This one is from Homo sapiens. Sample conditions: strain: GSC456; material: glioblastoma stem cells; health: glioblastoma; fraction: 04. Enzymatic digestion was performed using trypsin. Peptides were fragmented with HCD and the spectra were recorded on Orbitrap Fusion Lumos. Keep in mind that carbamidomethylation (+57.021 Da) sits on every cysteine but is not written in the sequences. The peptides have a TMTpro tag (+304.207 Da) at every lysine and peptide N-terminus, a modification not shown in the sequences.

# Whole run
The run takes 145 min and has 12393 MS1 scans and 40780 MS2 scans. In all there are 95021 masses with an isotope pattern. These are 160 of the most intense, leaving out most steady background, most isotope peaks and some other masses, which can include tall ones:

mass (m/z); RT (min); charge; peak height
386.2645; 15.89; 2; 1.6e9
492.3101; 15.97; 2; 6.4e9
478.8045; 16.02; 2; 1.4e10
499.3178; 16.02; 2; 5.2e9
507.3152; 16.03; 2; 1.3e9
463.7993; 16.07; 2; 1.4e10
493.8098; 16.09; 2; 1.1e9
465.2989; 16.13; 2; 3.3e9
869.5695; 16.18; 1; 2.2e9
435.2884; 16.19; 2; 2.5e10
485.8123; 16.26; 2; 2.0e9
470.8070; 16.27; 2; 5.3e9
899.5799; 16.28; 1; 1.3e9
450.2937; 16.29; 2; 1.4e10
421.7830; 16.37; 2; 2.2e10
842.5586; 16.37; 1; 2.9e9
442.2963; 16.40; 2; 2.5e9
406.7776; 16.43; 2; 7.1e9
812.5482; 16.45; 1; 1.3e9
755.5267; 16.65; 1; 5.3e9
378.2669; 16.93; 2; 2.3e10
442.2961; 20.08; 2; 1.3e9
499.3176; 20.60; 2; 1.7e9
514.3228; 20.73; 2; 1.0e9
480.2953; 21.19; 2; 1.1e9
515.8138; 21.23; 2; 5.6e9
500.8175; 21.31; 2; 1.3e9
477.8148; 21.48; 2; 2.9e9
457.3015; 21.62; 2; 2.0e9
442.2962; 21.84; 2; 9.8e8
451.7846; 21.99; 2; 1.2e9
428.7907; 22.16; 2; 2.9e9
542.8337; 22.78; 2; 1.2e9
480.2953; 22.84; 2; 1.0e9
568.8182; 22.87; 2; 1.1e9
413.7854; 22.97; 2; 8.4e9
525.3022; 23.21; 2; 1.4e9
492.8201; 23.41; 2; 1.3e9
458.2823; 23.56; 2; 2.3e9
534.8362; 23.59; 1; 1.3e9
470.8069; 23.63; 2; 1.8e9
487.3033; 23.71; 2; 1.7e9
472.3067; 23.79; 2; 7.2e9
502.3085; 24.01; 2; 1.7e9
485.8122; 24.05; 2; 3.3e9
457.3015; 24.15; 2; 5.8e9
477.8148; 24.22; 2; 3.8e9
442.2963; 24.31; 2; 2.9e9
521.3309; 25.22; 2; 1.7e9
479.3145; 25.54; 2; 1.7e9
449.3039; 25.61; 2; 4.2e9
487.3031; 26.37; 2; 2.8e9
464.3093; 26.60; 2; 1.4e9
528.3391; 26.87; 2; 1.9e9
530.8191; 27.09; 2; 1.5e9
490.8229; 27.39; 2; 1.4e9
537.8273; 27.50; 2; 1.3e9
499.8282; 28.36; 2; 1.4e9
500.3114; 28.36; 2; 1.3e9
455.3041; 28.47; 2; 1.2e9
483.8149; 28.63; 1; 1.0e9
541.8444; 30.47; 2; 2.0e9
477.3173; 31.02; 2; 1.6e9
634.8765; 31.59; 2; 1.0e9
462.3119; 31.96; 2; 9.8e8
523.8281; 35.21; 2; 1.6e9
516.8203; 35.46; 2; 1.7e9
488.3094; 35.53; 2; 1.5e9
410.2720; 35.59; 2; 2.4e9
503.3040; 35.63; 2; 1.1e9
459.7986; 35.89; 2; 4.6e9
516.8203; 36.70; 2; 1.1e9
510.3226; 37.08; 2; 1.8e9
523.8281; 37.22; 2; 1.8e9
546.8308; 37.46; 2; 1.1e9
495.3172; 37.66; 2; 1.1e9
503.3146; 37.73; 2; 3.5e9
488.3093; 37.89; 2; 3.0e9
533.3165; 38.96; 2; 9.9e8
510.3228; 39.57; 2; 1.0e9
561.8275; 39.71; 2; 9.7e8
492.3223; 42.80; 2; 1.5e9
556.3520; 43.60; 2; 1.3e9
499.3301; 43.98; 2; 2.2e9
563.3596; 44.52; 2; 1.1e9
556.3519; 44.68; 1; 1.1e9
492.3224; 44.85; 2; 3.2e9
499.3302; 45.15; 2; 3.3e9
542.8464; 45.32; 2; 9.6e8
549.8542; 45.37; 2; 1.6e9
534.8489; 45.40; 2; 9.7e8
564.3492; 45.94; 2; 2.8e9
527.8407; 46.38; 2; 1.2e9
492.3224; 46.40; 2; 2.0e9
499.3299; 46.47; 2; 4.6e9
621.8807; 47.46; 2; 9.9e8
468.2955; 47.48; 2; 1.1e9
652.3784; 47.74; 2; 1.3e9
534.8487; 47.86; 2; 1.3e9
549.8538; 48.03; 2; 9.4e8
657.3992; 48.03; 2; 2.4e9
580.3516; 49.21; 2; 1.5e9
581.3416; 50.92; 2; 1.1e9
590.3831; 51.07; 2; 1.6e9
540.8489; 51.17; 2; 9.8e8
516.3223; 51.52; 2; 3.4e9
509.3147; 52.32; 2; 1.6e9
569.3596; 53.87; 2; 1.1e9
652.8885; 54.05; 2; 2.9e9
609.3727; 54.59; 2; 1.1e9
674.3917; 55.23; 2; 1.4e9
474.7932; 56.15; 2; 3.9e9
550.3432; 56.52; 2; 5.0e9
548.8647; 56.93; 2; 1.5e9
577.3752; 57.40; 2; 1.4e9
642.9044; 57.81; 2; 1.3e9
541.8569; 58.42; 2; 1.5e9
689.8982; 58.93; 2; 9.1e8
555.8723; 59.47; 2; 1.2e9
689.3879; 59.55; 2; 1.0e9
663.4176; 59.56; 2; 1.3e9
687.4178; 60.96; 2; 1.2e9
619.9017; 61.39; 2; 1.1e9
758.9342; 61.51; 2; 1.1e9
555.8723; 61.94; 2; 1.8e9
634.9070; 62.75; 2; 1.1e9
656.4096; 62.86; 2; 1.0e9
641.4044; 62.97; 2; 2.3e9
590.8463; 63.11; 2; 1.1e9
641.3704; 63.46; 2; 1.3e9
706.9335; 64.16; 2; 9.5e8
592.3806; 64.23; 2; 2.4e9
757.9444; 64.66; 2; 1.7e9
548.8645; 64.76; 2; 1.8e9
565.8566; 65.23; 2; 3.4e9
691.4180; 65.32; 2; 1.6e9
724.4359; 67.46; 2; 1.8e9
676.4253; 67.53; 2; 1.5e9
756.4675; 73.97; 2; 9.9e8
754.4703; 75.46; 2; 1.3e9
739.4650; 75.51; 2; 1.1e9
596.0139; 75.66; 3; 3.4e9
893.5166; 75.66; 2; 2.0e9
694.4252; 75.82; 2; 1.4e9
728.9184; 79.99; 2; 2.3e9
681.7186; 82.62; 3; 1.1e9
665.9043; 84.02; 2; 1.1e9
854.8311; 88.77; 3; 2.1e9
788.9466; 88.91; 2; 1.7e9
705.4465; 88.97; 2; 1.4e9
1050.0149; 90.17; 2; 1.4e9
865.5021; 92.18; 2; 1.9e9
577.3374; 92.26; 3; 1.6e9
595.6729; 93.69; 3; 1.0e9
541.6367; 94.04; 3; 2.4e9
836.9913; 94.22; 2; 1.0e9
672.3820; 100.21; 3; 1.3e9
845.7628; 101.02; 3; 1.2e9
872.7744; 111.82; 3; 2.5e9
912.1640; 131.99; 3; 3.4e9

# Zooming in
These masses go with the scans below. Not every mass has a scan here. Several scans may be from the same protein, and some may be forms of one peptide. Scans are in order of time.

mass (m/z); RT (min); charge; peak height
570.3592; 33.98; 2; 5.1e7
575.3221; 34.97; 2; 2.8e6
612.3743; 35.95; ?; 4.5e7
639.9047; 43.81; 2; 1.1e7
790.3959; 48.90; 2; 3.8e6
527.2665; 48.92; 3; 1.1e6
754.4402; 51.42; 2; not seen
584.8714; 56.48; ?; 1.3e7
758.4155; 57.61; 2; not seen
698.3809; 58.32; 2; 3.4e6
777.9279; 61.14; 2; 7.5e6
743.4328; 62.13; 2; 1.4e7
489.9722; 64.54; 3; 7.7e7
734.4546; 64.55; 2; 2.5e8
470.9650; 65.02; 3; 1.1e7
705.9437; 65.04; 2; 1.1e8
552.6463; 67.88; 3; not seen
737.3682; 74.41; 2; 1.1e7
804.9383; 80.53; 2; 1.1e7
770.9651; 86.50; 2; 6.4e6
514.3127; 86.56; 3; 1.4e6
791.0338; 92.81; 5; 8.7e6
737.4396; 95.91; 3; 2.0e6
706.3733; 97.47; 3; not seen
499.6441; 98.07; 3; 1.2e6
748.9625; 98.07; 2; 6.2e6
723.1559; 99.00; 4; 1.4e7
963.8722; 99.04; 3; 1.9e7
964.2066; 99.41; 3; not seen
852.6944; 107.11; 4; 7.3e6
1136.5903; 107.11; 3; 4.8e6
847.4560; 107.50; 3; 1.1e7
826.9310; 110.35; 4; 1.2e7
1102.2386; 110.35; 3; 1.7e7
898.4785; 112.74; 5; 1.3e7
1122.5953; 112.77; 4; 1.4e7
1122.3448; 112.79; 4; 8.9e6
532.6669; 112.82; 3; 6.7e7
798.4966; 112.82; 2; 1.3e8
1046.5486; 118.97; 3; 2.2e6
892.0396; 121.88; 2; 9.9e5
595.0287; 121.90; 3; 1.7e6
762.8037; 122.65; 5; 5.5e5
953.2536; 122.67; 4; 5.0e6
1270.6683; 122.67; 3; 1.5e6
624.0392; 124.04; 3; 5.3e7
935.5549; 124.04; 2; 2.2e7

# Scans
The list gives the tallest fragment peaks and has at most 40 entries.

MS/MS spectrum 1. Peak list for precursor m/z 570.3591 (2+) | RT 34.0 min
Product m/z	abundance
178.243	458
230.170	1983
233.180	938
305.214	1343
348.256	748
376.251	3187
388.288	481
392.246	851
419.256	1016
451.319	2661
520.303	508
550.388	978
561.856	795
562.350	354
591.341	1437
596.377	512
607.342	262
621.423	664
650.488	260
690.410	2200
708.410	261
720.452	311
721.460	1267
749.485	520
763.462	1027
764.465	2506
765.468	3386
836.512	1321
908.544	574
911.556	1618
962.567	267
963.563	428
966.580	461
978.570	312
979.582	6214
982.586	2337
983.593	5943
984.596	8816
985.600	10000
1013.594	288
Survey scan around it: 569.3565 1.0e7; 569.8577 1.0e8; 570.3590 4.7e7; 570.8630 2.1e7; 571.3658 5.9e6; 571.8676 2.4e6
Rank 1: no peptide assigned

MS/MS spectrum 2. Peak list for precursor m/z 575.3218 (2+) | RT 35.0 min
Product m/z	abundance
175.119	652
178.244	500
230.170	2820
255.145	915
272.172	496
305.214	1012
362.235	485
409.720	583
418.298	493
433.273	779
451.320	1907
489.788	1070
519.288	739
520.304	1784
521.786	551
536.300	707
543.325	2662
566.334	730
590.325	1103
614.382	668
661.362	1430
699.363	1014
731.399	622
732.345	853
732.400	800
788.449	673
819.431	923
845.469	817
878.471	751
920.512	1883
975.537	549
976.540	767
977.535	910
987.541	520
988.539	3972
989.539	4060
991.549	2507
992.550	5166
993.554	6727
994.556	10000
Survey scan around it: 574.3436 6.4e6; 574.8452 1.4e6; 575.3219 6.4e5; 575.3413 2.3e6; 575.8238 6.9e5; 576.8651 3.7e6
Rank 1: IACTQPR - 0.90
Peaks accounted for: {"175.119": "y1", "255.145": "y2-NH3", "272.172": "y2", "305.214": "intact tag", "418.298": "b1", "732.345": "y6", "732.400": "b4-H2O", "878.471": "b5"}

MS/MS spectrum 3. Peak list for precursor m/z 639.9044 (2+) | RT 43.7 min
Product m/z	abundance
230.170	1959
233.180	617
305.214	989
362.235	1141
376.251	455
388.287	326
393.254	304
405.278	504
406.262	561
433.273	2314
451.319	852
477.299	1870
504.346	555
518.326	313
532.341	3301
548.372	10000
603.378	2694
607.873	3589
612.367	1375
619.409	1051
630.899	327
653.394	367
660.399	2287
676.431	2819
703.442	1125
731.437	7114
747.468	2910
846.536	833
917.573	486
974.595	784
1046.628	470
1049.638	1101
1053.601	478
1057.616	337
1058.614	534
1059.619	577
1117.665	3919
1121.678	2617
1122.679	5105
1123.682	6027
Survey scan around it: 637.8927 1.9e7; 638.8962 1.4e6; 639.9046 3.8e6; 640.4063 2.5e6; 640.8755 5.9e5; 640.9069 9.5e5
Rank 1: GAVAGAPK - 0.99
Peaks accounted for: {"305.214": "intact tag", "362.235": "b1", "405.278": "a2", "433.273": "b2", "451.319": "y1", "504.346": "a3", "532.341": "b3", "548.372": "y2", "603.378": "b4", "619.409": "y3", "630.899": "parent-H2O^2+", "660.399": "b5", "676.431": "y4", "703.442": "a6", "731.437": "b6", "747.468": "y5", "846.536": "y6", "917.573": "y7"}

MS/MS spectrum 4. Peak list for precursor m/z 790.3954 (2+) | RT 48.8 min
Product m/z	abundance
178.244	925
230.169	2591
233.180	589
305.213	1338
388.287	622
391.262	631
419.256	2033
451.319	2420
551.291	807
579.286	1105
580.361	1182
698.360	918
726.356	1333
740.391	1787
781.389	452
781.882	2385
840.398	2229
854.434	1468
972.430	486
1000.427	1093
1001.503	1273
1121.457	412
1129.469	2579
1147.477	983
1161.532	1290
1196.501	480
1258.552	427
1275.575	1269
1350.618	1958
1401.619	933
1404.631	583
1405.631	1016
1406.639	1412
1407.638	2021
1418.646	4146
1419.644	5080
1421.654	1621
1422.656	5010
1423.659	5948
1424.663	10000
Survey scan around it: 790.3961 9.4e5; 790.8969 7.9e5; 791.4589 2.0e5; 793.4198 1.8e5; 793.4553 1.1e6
Rank 1: NCFNCEK - 0.99
Peaks accounted for: {"305.213": "intact tag", "391.262": "a1", "419.256": "b1", "451.319": "y1", "551.291": "a2", "579.286": "b2", "580.361": "y2", "698.360": "a3", "726.356": "b3", "740.391": "y3", "781.389": "parent-H2O^2+", "781.882": "parent-NH3^2+", "840.398": "b4", "854.434": "y4", "972.430": "a5", "1000.427": "b5", "1001.503": "y5", "1129.469": "b6", "1161.532": "y6"}

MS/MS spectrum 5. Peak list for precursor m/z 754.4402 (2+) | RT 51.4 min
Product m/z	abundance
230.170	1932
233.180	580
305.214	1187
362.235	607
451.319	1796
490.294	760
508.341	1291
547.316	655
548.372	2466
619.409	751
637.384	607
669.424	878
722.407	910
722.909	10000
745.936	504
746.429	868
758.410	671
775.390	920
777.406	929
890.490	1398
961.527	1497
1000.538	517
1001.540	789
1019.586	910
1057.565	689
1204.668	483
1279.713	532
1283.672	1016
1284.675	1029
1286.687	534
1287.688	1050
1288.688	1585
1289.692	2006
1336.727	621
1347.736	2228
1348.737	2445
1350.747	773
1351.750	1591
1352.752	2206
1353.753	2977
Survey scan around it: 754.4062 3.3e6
Rank 1: GQGPNLEGK - 0.99
Peaks accounted for: {"305.214": "intact tag", "362.235": "b1", "451.319": "y1", "490.294": "b2", "508.341": "y2", "547.316": "b3", "637.384": "y3", "758.410": "b5", "1000.538": "b7", "1057.565": "b8"}

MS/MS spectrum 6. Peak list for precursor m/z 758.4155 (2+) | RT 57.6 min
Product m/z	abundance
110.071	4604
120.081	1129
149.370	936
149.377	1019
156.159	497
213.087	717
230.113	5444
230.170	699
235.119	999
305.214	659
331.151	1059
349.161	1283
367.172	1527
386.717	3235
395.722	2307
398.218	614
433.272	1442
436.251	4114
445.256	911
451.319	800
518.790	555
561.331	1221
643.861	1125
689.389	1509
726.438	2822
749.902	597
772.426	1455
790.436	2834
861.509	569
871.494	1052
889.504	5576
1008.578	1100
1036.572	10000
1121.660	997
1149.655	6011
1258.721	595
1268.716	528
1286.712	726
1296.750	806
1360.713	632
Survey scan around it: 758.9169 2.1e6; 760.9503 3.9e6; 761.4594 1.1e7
Rank 1: QQQTVFIHPN - 0.99
Peaks accounted for: {"110.071": "imm. H", "120.081": "imm. F", "213.087": "y2-NH3", "230.113": "y2", "235.119": "internal HP", "305.214": "intact tag", "349.161": "y3-H2O", "367.172": "y3", "398.218": "internal FIH", "433.272": "b1", "561.331": "b2", "643.861": "b8^2+", "689.389": "b3", "749.902": "parent-NH3^2+", "772.426": "b4-H2O", "790.436": "b4", "861.509": "a5", "871.494": "b5-H2O", "889.504": "b5", "1008.578": "a6", "1036.572": "b6", "1121.660": "a7", "1149.655": "b7", "1258.721": "a8", "1268.716": "b8-H2O", "1286.712": "b8"}

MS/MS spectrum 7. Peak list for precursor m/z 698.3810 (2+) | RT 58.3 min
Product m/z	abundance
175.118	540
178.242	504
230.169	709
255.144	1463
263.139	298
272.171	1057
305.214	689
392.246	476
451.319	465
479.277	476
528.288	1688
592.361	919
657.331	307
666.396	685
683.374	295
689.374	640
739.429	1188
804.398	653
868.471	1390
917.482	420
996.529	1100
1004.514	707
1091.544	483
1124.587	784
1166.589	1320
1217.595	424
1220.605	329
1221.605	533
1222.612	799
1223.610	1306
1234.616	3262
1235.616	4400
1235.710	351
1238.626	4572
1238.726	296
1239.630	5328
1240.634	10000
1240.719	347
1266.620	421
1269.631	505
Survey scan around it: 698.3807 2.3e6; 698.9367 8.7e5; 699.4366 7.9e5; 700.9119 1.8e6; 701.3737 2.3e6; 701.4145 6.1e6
Rank 1: SSLFEQQPR - 0.99
Peaks accounted for: {"175.118": "y1", "255.144": "y2-NH3", "272.171": "y2", "305.214": "intact tag", "392.246": "b1", "479.277": "b2", "528.288": "y4", "592.361": "b3", "657.331": "y5", "689.374": "parent-H2O^2+", "739.429": "b4", "804.398": "y6", "868.471": "b5", "917.482": "y7", "996.529": "b6", "1004.514": "y8", "1124.587": "b7"}

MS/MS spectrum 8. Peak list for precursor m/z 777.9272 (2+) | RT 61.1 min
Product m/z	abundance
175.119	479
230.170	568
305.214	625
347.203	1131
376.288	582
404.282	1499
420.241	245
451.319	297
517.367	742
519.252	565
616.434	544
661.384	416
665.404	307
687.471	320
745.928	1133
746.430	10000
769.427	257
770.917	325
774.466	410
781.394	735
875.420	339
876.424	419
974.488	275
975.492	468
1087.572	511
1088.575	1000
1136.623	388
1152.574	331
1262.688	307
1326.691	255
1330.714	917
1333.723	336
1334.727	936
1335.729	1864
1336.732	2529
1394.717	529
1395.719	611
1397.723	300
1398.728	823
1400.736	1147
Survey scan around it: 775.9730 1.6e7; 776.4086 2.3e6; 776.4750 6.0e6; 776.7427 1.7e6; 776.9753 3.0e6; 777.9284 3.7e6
Rank 1: VLVASATM(ox)DTAR - 0.99
Peaks accounted for: {"175.119": "y1", "305.214": "intact tag", "347.203": "y3", "376.288": "a1", "404.282": "b1", "517.367": "b2", "616.434": "b3", "687.471": "b4", "745.928": "parent-CH4SO^2+", "875.420": "y9-CH4SO", "974.488": "y10-CH4SO", "1087.572": "y11-CH4SO"}

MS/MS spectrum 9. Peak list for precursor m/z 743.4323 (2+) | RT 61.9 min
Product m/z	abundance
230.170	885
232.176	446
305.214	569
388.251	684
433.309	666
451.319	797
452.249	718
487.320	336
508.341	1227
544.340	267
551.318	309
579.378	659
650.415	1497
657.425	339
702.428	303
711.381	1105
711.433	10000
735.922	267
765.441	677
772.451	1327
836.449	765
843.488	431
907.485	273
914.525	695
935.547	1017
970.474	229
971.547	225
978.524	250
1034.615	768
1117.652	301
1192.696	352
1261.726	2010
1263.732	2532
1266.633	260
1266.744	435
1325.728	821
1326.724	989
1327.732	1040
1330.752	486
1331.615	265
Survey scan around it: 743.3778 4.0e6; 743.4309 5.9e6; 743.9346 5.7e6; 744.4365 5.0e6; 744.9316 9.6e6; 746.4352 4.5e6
Rank 1: M(ox)VGLDAAGK - 0.99
Peaks accounted for: {"305.214": "intact tag", "433.309": "y1-H2O", "451.319": "y1", "452.249": "b1", "487.320": "b2-CH4SO", "508.341": "y2", "544.340": "b3-CH4SO", "551.318": "b2", "579.378": "y3", "650.415": "y4", "657.425": "b4-CH4SO", "711.433": "parent-CH4SO^2+", "765.441": "y5", "772.451": "b5-CH4SO", "836.449": "b5", "843.488": "b6-CH4SO", "907.485": "b6", "914.525": "b7-CH4SO", "935.547": "y7", "971.547": "b8-CH4SO", "978.524": "b7", "1034.615": "y8"}

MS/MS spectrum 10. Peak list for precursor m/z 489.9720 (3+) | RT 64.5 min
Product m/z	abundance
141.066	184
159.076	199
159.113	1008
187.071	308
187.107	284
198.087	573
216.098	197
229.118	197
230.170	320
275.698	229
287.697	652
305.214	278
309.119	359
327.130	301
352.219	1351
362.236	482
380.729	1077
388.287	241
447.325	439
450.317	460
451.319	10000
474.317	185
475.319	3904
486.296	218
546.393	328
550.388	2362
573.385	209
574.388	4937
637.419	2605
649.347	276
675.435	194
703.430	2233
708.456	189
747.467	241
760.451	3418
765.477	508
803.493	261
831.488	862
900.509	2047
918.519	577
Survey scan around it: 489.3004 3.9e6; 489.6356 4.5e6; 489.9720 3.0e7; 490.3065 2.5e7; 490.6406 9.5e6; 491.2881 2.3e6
Rank 1: GLVEGASVK - 0.99
Peaks accounted for: {"141.066": "internal AS-H2O", "159.076": "internal AS", "159.113": "internal SV-CO", "187.071": "internal EG", "187.107": "internal SV", "198.087": "internal GAS-H2O", "216.098": "internal GAS", "229.118": "internal VE", "275.698": "y2^2+", "305.214": "intact tag", "362.236": "b1", "447.325": "a2", "451.319": "y1", "475.319": "b2", "546.393": "a3", "550.388": "y2", "574.388": "b3", "637.419": "y3", "675.435": "a4", "703.430": "b4", "708.456": "y4", "747.467": "y5-H2O", "760.451": "b5", "765.477": "y5", "803.493": "a6", "831.488": "b6", "900.509": "b7-H2O", "918.519": "b7"}

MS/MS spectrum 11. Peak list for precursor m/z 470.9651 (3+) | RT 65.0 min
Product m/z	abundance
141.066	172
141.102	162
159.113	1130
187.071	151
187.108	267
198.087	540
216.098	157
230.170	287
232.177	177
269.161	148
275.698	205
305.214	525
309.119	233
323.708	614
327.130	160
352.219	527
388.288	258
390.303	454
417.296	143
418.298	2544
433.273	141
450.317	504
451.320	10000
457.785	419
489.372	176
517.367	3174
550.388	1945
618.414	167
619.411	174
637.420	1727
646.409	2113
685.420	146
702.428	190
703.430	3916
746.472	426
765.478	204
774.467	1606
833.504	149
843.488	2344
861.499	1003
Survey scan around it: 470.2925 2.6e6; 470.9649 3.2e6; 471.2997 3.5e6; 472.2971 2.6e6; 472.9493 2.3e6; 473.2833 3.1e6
Compared with scan 10, this peptide measures about 57.02 Da lighter. The peaks in common include scan 10's y1, y2, y2^2+, y3 and y5. Shifted by that mass: that scan's b2 to 418.298 (b1 here), b3 to 517.367 (b2 here), b4 to 646.409 (b3 here), b5 to 703.430 (b4 here), b6 to 774.467 (b5 here).
Rank 1: LVEGASVK - 0.99
Peaks accounted for: {"159.113": "internal SV-CO", "187.071": "internal EG", "187.108": "internal SV", "198.087": "internal GAS-H2O", "216.098": "internal GAS", "275.698": "y2^2+", "305.214": "intact tag", "390.303": "a1", "418.298": "b1", "451.320": "y1", "489.372": "a2", "517.367": "b2", "550.388": "y2", "618.414": "a3", "619.411": "y3-H2O", "637.420": "y3", "646.409": "b3", "685.420": "b4-H2O", "703.430": "b4", "746.472": "a5", "765.478": "y5", "774.467": "b5", "833.504": "a6", "843.488": "b6-H2O", "861.499": "b6"}

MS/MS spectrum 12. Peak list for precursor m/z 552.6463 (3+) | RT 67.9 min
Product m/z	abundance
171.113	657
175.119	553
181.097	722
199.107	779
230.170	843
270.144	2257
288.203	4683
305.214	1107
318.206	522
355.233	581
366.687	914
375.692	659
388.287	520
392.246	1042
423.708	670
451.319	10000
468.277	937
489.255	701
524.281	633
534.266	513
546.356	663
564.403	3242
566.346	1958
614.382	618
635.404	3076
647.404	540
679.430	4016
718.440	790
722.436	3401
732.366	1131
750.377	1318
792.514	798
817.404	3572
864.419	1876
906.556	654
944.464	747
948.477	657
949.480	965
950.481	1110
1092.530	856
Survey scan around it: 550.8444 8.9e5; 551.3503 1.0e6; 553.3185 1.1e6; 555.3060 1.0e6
Rank 1: SCPTNLDIK - 0.99
Peaks accounted for: {"171.113": "internal PT-CO", "181.097": "internal PT-H2O", "199.107": "internal PT", "305.214": "intact tag", "392.246": "b1", "451.319": "y1", "524.281": "a2", "534.266": "b2-H2O", "564.403": "y2", "679.430": "y3", "732.366": "b4-H2O", "750.377": "b4", "792.514": "y4", "864.419": "b5", "906.556": "y5", "1092.530": "b7"}

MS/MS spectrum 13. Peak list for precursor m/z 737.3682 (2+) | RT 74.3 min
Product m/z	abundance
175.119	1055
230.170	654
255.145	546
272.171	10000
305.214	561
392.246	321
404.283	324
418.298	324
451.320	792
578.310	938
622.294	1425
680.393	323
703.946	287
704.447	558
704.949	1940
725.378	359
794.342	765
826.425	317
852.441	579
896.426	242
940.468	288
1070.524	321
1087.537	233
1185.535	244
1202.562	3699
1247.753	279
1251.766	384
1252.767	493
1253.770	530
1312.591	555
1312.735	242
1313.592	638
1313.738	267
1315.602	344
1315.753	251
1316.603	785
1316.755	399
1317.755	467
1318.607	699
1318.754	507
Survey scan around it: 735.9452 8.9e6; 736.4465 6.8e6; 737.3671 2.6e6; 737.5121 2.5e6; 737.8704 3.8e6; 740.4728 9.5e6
Rank 1: SADFTNFDPR - 0.99
Peaks accounted for: {"175.119": "y1", "255.145": "y2-NH3", "272.171": "y2", "305.214": "intact tag", "392.246": "b1", "578.310": "b3", "725.378": "b4", "826.425": "b5", "896.426": "y7", "940.468": "b6", "1087.537": "b7", "1185.535": "b8-NH3", "1202.562": "b8"}

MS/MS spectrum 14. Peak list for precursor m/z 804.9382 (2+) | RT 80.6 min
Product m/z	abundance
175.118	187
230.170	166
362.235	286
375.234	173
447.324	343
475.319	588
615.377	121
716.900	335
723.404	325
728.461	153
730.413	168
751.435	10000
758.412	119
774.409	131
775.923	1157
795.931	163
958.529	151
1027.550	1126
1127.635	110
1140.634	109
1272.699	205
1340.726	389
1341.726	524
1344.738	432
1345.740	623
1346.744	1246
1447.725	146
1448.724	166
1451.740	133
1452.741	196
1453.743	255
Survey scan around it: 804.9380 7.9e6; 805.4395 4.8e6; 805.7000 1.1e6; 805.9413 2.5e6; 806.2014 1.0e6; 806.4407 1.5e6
Rank 1: SLGAW(diox)NLENLR - 0.40 or LGRDAEGTELSR isolated at M+1 - 0.05
Another sequence also explains some of the peaks.
Fragments explained for the leading candidate: {"175.118": "y1", "615.377": "b4-H2O", "758.412": "y6", "795.931": "parent-H2O^2+"}

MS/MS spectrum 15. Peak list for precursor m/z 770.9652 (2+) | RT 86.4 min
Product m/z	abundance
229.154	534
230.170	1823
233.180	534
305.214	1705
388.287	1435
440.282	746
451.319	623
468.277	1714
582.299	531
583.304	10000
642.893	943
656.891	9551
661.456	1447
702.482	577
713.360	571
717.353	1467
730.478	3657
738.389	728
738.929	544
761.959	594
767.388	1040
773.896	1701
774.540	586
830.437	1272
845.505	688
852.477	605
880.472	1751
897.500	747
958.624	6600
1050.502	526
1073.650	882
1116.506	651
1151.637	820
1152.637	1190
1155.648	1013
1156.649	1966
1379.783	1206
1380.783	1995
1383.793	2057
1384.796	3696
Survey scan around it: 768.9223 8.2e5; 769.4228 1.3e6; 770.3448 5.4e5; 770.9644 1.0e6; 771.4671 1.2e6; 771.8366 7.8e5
Rank 1: YDPSLKPL - 0.98
Peaks accounted for: {"229.154": "y2", "305.214": "intact tag", "440.282": "a1", "468.277": "b1", "583.304": "b2", "656.891": "b6^2+", "661.456": "y3", "730.478": "internal PSLK", "761.959": "parent-H2O^2+", "767.388": "b4", "774.540": "y4", "852.477": "a5", "880.472": "b5", "958.624": "y6", "1073.650": "y7"}

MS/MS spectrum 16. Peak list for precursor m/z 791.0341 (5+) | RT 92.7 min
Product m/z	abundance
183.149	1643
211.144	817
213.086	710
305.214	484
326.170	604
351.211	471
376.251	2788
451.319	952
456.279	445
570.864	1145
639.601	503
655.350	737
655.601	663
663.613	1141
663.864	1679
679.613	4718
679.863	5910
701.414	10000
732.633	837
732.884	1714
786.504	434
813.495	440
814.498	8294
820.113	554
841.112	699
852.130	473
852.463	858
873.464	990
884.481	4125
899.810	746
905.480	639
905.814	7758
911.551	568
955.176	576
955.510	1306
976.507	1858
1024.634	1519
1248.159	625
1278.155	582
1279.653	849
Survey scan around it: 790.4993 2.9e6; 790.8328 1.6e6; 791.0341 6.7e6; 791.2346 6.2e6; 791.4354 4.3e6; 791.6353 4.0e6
Rank 1: APLDIPIPDPPPKDDEM(ox)ETDKQEK - 0.90
Peaks accounted for: {"183.149": "internal PL-CO", "211.144": "internal PL", "213.086": "internal PD", "305.214": "intact tag", "326.170": "internal PLD", "376.251": "b1", "451.319": "y1", "570.864": "y4^2+", "701.414": "b4", "786.504": "a5", "814.498": "b5", "841.112": "y13^3+", "873.464": "y14^3+", "905.814": "y15^3+", "911.551": "b6", "976.507": "y17^3+", "1024.634": "b7"}

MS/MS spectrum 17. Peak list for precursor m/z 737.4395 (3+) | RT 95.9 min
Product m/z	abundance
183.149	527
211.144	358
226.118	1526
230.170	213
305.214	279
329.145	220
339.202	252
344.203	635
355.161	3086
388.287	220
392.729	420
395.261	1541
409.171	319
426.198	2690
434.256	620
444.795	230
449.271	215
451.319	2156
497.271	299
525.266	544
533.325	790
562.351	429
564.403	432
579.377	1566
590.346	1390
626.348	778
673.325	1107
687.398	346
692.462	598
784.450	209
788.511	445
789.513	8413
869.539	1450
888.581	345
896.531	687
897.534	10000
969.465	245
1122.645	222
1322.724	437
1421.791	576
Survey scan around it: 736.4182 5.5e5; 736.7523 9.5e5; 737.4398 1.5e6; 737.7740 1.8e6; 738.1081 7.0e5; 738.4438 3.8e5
Rank 1: EVGPPLPQEAVPLQK - 0.99
Peaks accounted for: {"183.149": "internal PL-CO", "211.144": "internal PL", "226.118": "internal PQ", "305.214": "intact tag", "329.145": "internal QEA", "339.202": "internal LPQ", "355.161": "internal PQE", "395.261": "y4^2+", "426.198": "internal PQEA", "434.256": "b1", "444.795": "y5^2+", "451.319": "y1", "525.266": "internal PQEAV", "533.325": "b2", "562.351": "a3", "579.377": "y2", "590.346": "b3", "687.398": "b4", "692.462": "y3", "784.450": "b5", "789.513": "y4", "869.539": "a6", "888.581": "y5", "897.534": "b6", "1122.645": "b8", "1322.724": "b10", "1421.791": "b11"}

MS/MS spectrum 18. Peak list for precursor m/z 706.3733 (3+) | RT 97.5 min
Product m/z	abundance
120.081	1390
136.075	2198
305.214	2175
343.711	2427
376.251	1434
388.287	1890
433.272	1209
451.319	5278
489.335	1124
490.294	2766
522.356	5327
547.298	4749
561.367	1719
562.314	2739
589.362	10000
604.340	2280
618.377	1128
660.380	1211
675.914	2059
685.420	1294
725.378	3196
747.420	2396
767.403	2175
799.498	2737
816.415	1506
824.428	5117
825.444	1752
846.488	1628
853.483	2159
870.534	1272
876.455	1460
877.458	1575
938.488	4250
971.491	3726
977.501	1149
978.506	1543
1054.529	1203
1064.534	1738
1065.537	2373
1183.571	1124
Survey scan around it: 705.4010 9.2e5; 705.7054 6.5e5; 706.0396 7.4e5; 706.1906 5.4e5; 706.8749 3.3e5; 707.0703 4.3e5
Rank 1: QEYVGGLSTSEIPQFR isolated at M+2 - 0.99
Peaks accounted for: {"120.081": "imm. F", "136.075": "imm. Y", "305.214": "intact tag", "433.272": "b1", "547.298": "y4", "562.314": "b2", "660.380": "y5", "725.378": "b3", "876.455": "y7", "877.458": "y7 M+1", "938.488": "b6", "977.501": "y8", "978.506": "y8 M+1", "1064.534": "y9", "1065.537": "y9 M+1"}

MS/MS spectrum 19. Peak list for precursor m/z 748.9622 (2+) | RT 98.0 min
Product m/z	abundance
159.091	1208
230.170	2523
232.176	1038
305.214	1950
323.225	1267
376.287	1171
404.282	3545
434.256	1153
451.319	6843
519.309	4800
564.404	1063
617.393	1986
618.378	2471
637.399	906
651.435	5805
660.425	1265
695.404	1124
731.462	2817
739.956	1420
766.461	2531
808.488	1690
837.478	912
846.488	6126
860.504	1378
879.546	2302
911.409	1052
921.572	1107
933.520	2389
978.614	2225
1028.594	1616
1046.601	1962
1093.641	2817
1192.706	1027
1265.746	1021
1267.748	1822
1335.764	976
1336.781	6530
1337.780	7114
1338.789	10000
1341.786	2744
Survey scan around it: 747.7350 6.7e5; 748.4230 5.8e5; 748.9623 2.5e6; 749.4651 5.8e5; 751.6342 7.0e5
Rank 1: VDVLDSIK - 0.99
Peaks accounted for: {"305.214": "intact tag", "376.287": "a1", "404.282": "b1", "451.319": "y1", "519.309": "b2", "564.404": "y2", "618.378": "b3", "651.435": "y3", "731.462": "b4", "739.956": "parent-H2O^2+", "766.461": "y4", "846.488": "b5", "879.546": "y5", "933.520": "b6", "978.614": "y6", "1028.594": "b7-H2O", "1046.601": "b7", "1093.641": "y7"}

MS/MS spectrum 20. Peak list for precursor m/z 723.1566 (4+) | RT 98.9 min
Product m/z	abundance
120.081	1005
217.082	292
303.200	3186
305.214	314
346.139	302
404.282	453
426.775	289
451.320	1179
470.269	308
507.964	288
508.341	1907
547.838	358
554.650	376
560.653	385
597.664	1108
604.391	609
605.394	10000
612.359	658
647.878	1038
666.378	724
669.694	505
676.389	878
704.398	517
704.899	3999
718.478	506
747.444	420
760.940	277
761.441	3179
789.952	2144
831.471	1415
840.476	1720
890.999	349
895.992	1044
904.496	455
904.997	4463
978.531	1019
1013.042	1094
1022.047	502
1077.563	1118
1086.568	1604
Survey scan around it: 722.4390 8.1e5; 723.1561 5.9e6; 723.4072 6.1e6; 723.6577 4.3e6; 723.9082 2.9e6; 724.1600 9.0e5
Rank 1: KDLEEAGGLGTEFSELPGK - 0.99
Peaks accounted for: {"120.081": "imm. F", "217.082": "internal SE", "303.200": "y3^2+", "305.214": "intact tag", "426.775": "b2^2+", "451.320": "y1", "508.341": "y2", "547.838": "b4^2+", "605.394": "y3", "612.359": "b5^2+", "647.878": "b6^2+", "676.389": "b7^2+", "704.899": "b8^2+", "718.478": "y4", "761.441": "b9^2+", "789.952": "b10^2+", "831.471": "b11-H2O^2+", "840.476": "b11^2+", "895.992": "b12-H2O^2+", "904.997": "b12^2+", "978.531": "b13^2+", "1013.042": "b14-H2O^2+", "1022.047": "b14^2+", "1077.563": "b15-H2O^2+", "1086.568": "b15^2+"}

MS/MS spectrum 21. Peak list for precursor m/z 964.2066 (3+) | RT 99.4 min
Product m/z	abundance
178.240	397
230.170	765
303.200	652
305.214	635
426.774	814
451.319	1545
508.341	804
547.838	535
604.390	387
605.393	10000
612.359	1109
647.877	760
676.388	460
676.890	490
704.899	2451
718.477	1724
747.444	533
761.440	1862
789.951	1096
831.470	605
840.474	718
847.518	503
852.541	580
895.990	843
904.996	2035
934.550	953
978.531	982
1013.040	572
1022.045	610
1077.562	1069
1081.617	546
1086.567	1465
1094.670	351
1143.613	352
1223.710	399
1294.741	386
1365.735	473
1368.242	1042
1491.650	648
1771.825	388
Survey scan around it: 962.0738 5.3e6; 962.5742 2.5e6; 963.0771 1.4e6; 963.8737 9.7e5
Rank 1: KDLEEAGGLGTEFSELPGK isolated at M+1 - 0.99
Peaks accounted for: {"303.200": "y3^2+", "305.214": "intact tag", "426.774": "b2^2+", "451.319": "y1", "508.341": "y2", "547.838": "b4^2+", "605.393": "y3", "612.359": "b5^2+", "647.877": "b6^2+", "676.388": "b7^2+", "676.890": "b7^2+ M+1", "704.899": "b8^2+", "718.477": "y4", "761.440": "b9^2+", "789.951": "b10^2+", "831.470": "b11-H2O^2+", "840.474": "b11^2+", "847.518": "y5", "852.541": "b2", "895.990": "b12-H2O^2+", "904.996": "b12^2+", "934.550": "y6", "978.531": "b13^2+", "1013.040": "b14-H2O^2+", "1022.045": "b14^2+", "1077.562": "b15-H2O^2+", "1081.617": "y7", "1086.567": "b15^2+", "1094.670": "b4", "1223.710": "b5", "1294.741": "b6"}

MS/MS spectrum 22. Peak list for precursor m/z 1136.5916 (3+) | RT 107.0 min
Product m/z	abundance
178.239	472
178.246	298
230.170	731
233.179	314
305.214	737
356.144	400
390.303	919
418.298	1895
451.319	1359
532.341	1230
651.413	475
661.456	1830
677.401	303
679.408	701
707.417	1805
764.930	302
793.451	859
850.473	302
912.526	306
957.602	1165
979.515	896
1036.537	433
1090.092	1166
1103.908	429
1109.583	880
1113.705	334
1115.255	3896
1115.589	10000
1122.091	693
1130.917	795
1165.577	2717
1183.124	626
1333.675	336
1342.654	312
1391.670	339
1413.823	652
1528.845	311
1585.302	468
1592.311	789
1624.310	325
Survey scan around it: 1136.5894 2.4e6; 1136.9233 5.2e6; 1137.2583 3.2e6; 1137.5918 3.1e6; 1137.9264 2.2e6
Rank 1: LNFNGEGEPEELM(ox)VDNWRPAQPLK - 0.99
Peaks accounted for: {"305.214": "intact tag", "356.144": "internal EPE", "390.303": "a1", "418.298": "b1", "451.319": "y1", "532.341": "b2", "651.413": "a3", "661.456": "y3", "679.408": "b3", "707.417": "y9^2+", "764.930": "y10^2+", "793.451": "b4", "850.473": "b5", "957.602": "y6", "979.515": "b6", "1036.537": "b7", "1090.092": "y16-CH4SO^2+", "1113.705": "y7", "1115.255": "parent-CH4SO^3+", "1115.589": "parent-CH4SO^3+ M+1", "1122.091": "y16^2+", "1130.917": "parent-NH3^3+", "1165.577": "b8", "1391.670": "b10", "1413.823": "y9", "1528.845": "y10"}

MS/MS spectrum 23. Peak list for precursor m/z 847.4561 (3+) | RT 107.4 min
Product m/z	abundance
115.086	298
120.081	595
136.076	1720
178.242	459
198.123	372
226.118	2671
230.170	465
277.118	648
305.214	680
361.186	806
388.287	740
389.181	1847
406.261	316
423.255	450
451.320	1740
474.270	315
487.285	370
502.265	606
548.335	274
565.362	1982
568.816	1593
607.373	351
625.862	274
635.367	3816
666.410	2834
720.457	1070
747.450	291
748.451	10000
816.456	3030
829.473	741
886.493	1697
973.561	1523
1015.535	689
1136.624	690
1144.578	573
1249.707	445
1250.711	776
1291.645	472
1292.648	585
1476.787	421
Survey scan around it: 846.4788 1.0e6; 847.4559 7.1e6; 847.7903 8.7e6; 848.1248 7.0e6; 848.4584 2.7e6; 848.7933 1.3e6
Rank 1: TTQIPQYLFEEGYTNK - 0.99
Peaks accounted for: {"120.081": "imm. F", "136.076": "imm. Y", "198.123": "internal PQ-CO", "226.118": "internal PQ", "277.118": "internal FE", "305.214": "intact tag", "389.181": "internal PQY", "406.261": "b1", "451.320": "y1", "502.265": "internal IPQY", "548.335": "y2-NH3", "565.362": "y2", "607.373": "a3", "635.367": "b3", "666.410": "y3", "720.457": "a4", "748.451": "b4", "829.473": "y4", "886.493": "y5", "973.561": "b6", "1015.535": "y6", "1136.624": "b7", "1144.578": "y7", "1249.707": "b8", "1291.645": "y8", "1292.648": "y8 M+1"}

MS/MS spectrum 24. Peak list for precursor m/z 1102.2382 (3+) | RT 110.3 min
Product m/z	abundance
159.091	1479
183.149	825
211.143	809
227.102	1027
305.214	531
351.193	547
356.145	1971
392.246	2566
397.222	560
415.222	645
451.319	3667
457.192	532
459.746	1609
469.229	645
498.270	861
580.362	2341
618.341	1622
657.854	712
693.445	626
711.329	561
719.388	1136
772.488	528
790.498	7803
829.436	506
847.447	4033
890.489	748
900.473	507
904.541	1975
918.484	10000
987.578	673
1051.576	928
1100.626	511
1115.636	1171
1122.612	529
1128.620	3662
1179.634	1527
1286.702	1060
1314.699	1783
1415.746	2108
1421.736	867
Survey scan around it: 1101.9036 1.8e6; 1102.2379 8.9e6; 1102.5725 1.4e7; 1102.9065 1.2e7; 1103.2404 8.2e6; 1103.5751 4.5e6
Rank 1: SPETQAPLWTPEEINQGAM(ox)NPLEK - 0.99
Peaks accounted for: {"159.091": "imm. W", "183.149": "internal PL-CO", "211.143": "internal PL", "227.102": "internal PE", "305.214": "intact tag", "356.145": "internal PEE", "392.246": "b1", "397.222": "internal PLW", "451.319": "y1", "457.192": "internal TPEE", "469.229": "internal PEEI", "498.270": "internal PLWT", "580.362": "y2", "618.341": "b3", "693.445": "y3", "711.329": "internal PEEINQ", "719.388": "b4", "772.488": "y4-H2O", "790.498": "y4", "829.436": "b5-H2O", "847.447": "b5", "890.489": "a6", "900.473": "b6-H2O", "904.541": "y5", "918.484": "b6", "987.578": "y6-CH4SO", "1051.576": "y6", "1100.626": "a8", "1115.636": "y8-CH4SO", "1122.612": "y7", "1128.620": "b8", "1179.634": "y8", "1286.702": "a9", "1314.699": "b9", "1415.746": "b10", "1421.736": "y10"}

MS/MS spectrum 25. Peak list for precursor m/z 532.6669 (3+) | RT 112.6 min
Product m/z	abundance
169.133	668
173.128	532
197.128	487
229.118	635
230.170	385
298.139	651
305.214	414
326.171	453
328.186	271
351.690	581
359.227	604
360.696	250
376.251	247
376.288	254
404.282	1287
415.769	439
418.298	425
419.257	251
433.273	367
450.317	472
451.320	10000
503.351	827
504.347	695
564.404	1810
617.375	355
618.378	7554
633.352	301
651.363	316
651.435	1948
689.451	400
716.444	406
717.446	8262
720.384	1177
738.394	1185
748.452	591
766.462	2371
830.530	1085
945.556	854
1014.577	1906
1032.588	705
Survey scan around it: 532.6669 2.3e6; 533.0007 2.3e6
Against scan 19, this peptide measures about 99.07 Da heavier. The peaks in common include scan 19's b1, y1, y2, y3 and y4. Moved by the same mass: that scan's b2 to 618.378 (b3 here), b3 to 717.446 (b4 here), b4 to 830.530 (b5 here), b5 to 945.556 (b6 here), b6 to 1032.588 (b7 here).
Rank 1: VVDVLDSIK - 0.99
Peaks accounted for: {"229.118": "internal LD", "305.214": "intact tag", "328.186": "internal DVL", "376.288": "a1", "404.282": "b1", "451.320": "y1", "503.351": "b2", "564.404": "y2", "618.378": "b3", "651.435": "y3", "689.451": "a4", "717.446": "b4", "748.452": "y4-H2O", "766.462": "y4", "830.530": "b5", "945.556": "b6", "1014.577": "b7-H2O", "1032.588": "b7"}

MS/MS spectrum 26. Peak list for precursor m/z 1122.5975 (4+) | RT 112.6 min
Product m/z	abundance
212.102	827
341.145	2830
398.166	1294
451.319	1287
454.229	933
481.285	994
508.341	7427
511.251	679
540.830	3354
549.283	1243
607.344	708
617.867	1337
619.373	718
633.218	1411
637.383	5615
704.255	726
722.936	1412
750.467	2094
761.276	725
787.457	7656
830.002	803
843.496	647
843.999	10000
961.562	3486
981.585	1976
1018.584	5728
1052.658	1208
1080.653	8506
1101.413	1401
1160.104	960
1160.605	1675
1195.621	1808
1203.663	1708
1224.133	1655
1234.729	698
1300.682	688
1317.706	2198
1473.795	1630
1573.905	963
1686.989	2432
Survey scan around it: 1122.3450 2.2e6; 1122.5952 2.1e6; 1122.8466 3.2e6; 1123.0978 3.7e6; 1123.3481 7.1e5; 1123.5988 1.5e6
Rank 1: EDKVPGPLEIPSGM(ox)EDAGPGADIIGVNGQGPNLEGK isolated at M+1 - 0.95
Peaks accounted for: {"212.102": "internal PN", "341.145": "internal DAGP", "451.319": "y1", "454.229": "internal PNLE", "481.285": "y6^2+", "508.341": "y2", "511.251": "internal PNLEG", "540.830": "b4^2+", "549.283": "b2", "607.344": "internal PGPLEI", "617.867": "b6^2+", "619.373": "y3-H2O", "633.218": "internal PSGM(ox)ED", "637.383": "y3", "722.936": "b8^2+", "750.467": "y4", "787.457": "b9^2+", "843.999": "b10^2+", "961.562": "y6", "981.585": "b3", "1018.584": "y7", "1052.658": "a4", "1080.653": "b4", "1160.104": "b16^2+", "1160.605": "b16^2+ M+1", "1195.621": "b17^2+", "1203.663": "y9", "1224.133": "b18^2+", "1234.729": "b6", "1300.682": "y10-NH3", "1317.706": "y10", "1473.795": "y12", "1573.905": "b9", "1686.989": "b10"}

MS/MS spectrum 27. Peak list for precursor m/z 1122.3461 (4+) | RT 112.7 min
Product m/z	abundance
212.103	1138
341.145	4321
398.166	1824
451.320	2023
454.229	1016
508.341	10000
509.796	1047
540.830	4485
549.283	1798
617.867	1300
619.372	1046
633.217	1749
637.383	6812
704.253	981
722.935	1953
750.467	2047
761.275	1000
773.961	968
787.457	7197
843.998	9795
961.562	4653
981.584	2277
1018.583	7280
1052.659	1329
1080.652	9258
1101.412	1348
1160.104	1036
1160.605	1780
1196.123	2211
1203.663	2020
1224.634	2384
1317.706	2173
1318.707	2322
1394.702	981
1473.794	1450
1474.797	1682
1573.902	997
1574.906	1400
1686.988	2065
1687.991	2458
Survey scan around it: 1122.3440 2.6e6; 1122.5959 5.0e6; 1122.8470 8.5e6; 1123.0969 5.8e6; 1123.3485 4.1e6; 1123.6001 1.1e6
Compared with scan 5, this peptide measures about 2978.49 Da heavier. Recurring here: that scan's y1, y2 and y3.
Rank 1: EDKVPGPLEIPSGM(ox)EDAGPGADIIGVNGQGPNLEGK - 0.90
Peaks accounted for: {"212.103": "internal PN", "341.145": "internal DAGP", "451.320": "y1", "454.229": "internal PNLE", "508.341": "y2", "509.796": "y7^2+", "540.830": "b4^2+", "549.283": "b2", "617.867": "b6^2+", "619.372": "y3-H2O", "633.217": "internal PSGM(ox)ED", "637.383": "y3", "722.935": "b8^2+", "750.467": "y4", "787.457": "b9^2+", "843.998": "b10^2+", "961.562": "y6", "981.584": "b3", "1018.583": "y7", "1052.659": "a4", "1080.652": "b4", "1160.104": "b16^2+", "1160.605": "b16^2+ M+1", "1203.663": "y9", "1317.706": "y10", "1318.707": "y10 M+1", "1473.794": "y12", "1474.797": "y12 M+1", "1573.902": "b9", "1574.906": "b9 M+1", "1686.988": "b10", "1687.991": "b10 M+1"}

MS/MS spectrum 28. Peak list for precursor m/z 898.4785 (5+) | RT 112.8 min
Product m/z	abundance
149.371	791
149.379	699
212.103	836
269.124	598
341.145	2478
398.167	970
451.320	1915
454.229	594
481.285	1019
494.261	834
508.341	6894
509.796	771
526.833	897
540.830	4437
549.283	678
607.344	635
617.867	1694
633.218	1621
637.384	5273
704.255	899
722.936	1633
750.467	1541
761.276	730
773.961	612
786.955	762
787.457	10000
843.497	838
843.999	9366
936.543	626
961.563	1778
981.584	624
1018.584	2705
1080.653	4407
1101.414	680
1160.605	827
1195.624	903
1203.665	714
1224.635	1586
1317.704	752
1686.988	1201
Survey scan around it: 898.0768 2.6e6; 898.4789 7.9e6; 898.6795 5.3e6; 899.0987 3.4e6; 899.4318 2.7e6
Rank 1: EDKVPGPLEIPSGM(ox)EDAGPGADIIGVNGQGPNLEGK isolated at M+2 - 0.80 or EDKVPGPLEIPSGMEDAGP(ox)GADIIGVNGQGPNLEGK isolated at M+2 - 0.05
Too few site-determining ions to place the modification firmly.
Fragments explained for the leading candidate: {"212.103": "internal PN", "269.124": "internal GPN", "341.145": "internal DAGP", "451.320": "y1", "454.229": "internal PNLE", "481.285": "y6^2+", "494.261": "internal PGPLE", "508.341": "y2", "509.796": "y7^2+", "540.830": "b4^2+", "549.283": "b2", "607.344": "internal PGPLEI", "617.867": "b6^2+", "633.218": "internal PSGM(ox)ED", "637.384": "y3", "722.936": "b8^2+", "750.467": "y4", "787.457": "b9^2+", "843.999": "b10^2+", "961.563": "y6", "981.584": "b3", "1018.584": "y7", "1080.653": "b4", "1195.624": "b17^2+", "1203.665": "y9", "1317.704": "y10", "1686.988": "b10"}

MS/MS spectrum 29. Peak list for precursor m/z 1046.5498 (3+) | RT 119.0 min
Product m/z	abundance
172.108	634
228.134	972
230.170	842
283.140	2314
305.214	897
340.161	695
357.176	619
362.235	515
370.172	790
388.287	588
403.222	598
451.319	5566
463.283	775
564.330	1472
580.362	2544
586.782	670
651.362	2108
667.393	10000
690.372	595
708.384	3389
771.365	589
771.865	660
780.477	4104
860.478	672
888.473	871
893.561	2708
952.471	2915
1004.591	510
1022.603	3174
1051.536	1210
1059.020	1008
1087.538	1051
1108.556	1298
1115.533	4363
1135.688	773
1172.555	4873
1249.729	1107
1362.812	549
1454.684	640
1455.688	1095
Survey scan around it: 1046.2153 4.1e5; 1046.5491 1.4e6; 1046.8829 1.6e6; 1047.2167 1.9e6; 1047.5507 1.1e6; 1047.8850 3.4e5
Rank 1: GTTSGPM(ox)YGPGQSSFLNIELISEK - 0.99
Peaks accounted for: {"228.134": "internal LN", "283.140": "internal PGQ", "305.214": "intact tag", "340.161": "internal GPGQ", "357.176": "internal NIE", "362.235": "b1", "370.172": "internal PGQS", "451.319": "y1", "463.283": "b2", "564.330": "b3", "580.362": "y2", "651.362": "b4", "667.393": "y3", "690.372": "b5-H2O", "708.384": "b5", "780.477": "y4", "888.473": "b7-CH4SO", "893.561": "y5", "952.471": "b7", "1004.591": "y6-H2O", "1022.603": "y6", "1051.536": "b8-CH4SO", "1087.538": "a8", "1108.556": "b9-CH4SO", "1115.533": "b8", "1135.688": "y7", "1172.555": "b9", "1249.729": "y8", "1362.812": "y9", "1454.684": "b12", "1455.688": "b12 M+1"}

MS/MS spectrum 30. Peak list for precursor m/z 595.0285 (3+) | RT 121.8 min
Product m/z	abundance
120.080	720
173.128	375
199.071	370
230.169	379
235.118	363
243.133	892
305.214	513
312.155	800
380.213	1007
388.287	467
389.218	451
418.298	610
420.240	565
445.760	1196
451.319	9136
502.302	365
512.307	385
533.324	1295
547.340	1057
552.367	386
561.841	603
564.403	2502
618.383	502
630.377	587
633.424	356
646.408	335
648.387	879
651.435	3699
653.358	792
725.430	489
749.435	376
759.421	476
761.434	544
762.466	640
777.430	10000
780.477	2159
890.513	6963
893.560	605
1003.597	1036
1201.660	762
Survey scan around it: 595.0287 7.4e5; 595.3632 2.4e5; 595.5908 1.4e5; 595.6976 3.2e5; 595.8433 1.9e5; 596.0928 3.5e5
Rank 1: LETEILESLK - 0.99
Peaks accounted for: {"243.133": "internal EI", "305.214": "intact tag", "418.298": "b1", "451.319": "y1", "547.340": "b2", "564.403": "y2", "630.377": "b3-H2O", "633.424": "y3-H2O", "648.387": "b3", "651.435": "y3", "749.435": "a4", "759.421": "b4-H2O", "762.466": "y4-H2O", "777.430": "b4", "780.477": "y4", "890.513": "b5", "893.560": "y5", "1003.597": "b6", "1201.660": "b8-H2O"}

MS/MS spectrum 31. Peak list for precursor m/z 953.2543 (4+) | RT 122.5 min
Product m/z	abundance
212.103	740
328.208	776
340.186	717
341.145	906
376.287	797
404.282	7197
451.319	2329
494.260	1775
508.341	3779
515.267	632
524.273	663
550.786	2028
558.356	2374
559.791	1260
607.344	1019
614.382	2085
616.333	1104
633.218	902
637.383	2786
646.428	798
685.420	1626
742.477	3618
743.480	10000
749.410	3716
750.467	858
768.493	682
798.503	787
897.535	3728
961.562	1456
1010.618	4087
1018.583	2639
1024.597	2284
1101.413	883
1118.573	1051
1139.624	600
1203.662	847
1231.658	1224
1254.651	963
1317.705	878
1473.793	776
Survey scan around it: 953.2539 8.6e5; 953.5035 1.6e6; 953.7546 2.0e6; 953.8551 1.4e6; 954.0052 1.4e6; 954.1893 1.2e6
Relative to scan 27, this peptide measures about 676.37 Da lighter. Shared peaks include scan 27's y2, y3, y4, y6, y7, y9, y10 and y12. Moved by the same mass: scan 27's b4 to 404.282 (b1 here), b9 to 897.535 (b6 here), b10 to 1010.618 (b7 here).
Rank 1: VPGPLEIPSGM(ox)EDAGPGADIIGVNGQGPNLEGK - 0.90
Peaks accounted for: {"212.103": "internal PN", "340.186": "internal PLE", "341.145": "internal DAGP", "376.287": "a1", "404.282": "b1", "451.319": "y1", "494.260": "internal PGPLE", "508.341": "y2", "558.356": "b3", "607.344": "internal PGPLEI", "633.218": "internal PSGM(ox)ED", "637.383": "y3", "750.467": "y4", "768.493": "b5", "897.535": "b6", "961.562": "y6", "1010.618": "b7", "1018.583": "y7", "1203.662": "y9", "1317.705": "y10", "1473.793": "y12"}

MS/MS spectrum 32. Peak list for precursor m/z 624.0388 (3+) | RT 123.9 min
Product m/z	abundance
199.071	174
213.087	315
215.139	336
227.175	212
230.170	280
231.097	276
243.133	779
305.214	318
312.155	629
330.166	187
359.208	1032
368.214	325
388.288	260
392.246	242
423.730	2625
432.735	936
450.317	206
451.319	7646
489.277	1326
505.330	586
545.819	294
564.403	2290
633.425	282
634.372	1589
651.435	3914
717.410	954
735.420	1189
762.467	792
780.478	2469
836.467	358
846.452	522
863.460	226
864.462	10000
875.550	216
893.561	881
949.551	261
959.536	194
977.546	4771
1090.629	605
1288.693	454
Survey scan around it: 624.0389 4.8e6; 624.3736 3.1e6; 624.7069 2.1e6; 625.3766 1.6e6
Relative to scan 30, the neutral mass is about 87.03 Da heavier. Recurring here: that scan's y1, y2, y3, y4 and y5. Shifted by that mass: that scan's b1 to 505.330 (b2 here), b2 to 634.372 (b3 here), b3 to 735.420 (b4 here), b4 to 864.462 (b5 here), b5 to 977.546 (b6 here).
Rank 1: SLETEILESLK - 0.99
Peaks accounted for: {"213.087": "internal ET-H2O", "215.139": "internal LE-CO", "227.175": "internal IL", "231.097": "internal ET", "243.133": "internal LE", "305.214": "intact tag", "312.155": "internal LES-H2O", "330.166": "internal LES", "392.246": "b1", "451.319": "y1", "505.330": "b2", "564.403": "y2", "633.425": "y3-H2O", "634.372": "b3", "651.435": "y3", "717.410": "b4-H2O", "735.420": "b4", "762.467": "y4-H2O", "780.478": "y4", "836.467": "a5", "846.452": "b5-H2O", "864.462": "b5", "875.550": "y5-H2O", "893.561": "y5", "949.551": "a6", "959.536": "b6-H2O", "977.546": "b6", "1090.629": "b7", "1288.693": "b9-H2O"}

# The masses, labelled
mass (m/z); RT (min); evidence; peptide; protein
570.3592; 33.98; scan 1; unlabelled; -
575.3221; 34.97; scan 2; IACTQPR; DHX16
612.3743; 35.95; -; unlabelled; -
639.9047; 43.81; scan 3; GAVAGAPK; NES
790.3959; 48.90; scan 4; NCFNCEK; DPYD
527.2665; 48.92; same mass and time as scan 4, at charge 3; NCFNCEK; DPYD
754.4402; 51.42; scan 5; GQGPNLEGK; NES
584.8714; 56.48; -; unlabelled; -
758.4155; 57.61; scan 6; QQQTVFIHPN; DHX16
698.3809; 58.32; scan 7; SSLFEQQPR; DHX16
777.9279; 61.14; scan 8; VLVASATM(ox)DTAR; DHX16
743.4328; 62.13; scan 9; M(ox)VGLDAAGK; ARF4 (or a close relative)
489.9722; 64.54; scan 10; GLVEGASVK; NES
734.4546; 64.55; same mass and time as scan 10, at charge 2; GLVEGASVK; NES
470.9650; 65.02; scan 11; LVEGASVK; NES
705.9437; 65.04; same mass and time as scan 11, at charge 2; LVEGASVK; NES
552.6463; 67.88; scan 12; SCPTNLDIK; DPYD
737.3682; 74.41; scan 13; SADFTNFDPR; CA2
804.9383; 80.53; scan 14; SLGAW(diox)NLENLR (only a guess); NES, if the peptide is right
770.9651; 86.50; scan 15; YDPSLKPL; CA2
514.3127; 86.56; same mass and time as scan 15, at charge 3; YDPSLKPL; CA2
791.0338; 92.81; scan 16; APLDIPIPDPPPKDDEM(ox)ETDKQEK; PSME2
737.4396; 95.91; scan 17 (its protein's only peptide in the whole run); EVGPPLPQEAVPLQK; ECM1 (rests on one peptide)
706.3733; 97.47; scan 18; QEYVGGLSTSEIPQFR isolated at M+2; DPYD
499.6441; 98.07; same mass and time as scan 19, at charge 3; VDVLDSIK; CA2
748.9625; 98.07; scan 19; VDVLDSIK; CA2
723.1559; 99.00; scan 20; KDLEEAGGLGTEFSELPGK; NES
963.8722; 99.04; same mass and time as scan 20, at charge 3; KDLEEAGGLGTEFSELPGK; NES
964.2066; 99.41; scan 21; KDLEEAGGLGTEFSELPGK isolated at M+1; NES
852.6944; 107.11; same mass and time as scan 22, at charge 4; LNFNGEGEPEELM(ox)VDNWRPAQPLK; CA2
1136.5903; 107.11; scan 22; LNFNGEGEPEELM(ox)VDNWRPAQPLK; CA2
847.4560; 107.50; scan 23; TTQIPQYLFEEGYTNK; DHX16
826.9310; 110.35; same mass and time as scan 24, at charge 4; SPETQAPLWTPEEINQGAM(ox)NPLEK; NES
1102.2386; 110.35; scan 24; SPETQAPLWTPEEINQGAM(ox)NPLEK; NES
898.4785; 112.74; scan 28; EDKVPGPLEIPSGM(ox)EDAGPGADIIGVNGQGPNLEGK isolated at M+2 (site uncertain); NES
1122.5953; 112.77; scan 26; EDKVPGPLEIPSGM(ox)EDAGPGADIIGVNGQGPNLEGK isolated at M+1; NES
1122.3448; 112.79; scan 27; EDKVPGPLEIPSGM(ox)EDAGPGADIIGVNGQGPNLEGK; NES
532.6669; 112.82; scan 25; VVDVLDSIK; CA2
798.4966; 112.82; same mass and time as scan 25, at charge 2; VVDVLDSIK; CA2
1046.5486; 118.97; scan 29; GTTSGPM(ox)YGPGQSSFLNIELISEK; DPYD
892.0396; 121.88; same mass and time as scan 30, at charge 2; LETEILESLK; NES
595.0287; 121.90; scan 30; LETEILESLK; NES
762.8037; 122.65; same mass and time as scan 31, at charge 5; VPGPLEIPSGM(ox)EDAGPGADIIGVNGQGPNLEGK; NES
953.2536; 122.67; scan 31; VPGPLEIPSGM(ox)EDAGPGADIIGVNGQGPNLEGK; NES
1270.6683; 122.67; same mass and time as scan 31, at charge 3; VPGPLEIPSGM(ox)EDAGPGADIIGVNGQGPNLEGK; NES
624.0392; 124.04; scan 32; SLETEILESLK; NES
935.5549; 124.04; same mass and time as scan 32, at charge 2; SLETEILESLK; NES

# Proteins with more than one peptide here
- Scans 2, 6, 7, 8 and 23: 5 peptides of Pre-mRNA-splicing factor ATP-dependent RNA helicase DHX16 (DHX16, O60231). These scans cover residues 429-444, 448-454, 548-559 and 964-982 of its 1041 residues.
- Scans 3, 5, 10, 11, 20, 21, 24, 26, 27, 28, 30, 31 and 32: 10 peptides of Nestin (NES, P48681). These scans cover residues 820-830, 842-865, 1024-1032, 1142-1160, 1475-1482 and 1510-1545 of its 1621 residues. Scan 14 may belong here too.
- Scans 4, 12, 18 and 29: 4 peptides of Dihydropyrimidine dehydrogenase [NADP(+)] (DPYD, Q12882). These scans cover residues 48-54, 90-98, 220-235 and 593-616 of its 1025 residues.
- Scans 13, 15, 19, 22 and 25: 5 peptides of Carbonic anhydrase 2 (CA2, P00918). These scans cover residues 40-47, 159-167, 172-181 and 228-251 of its 260 residues.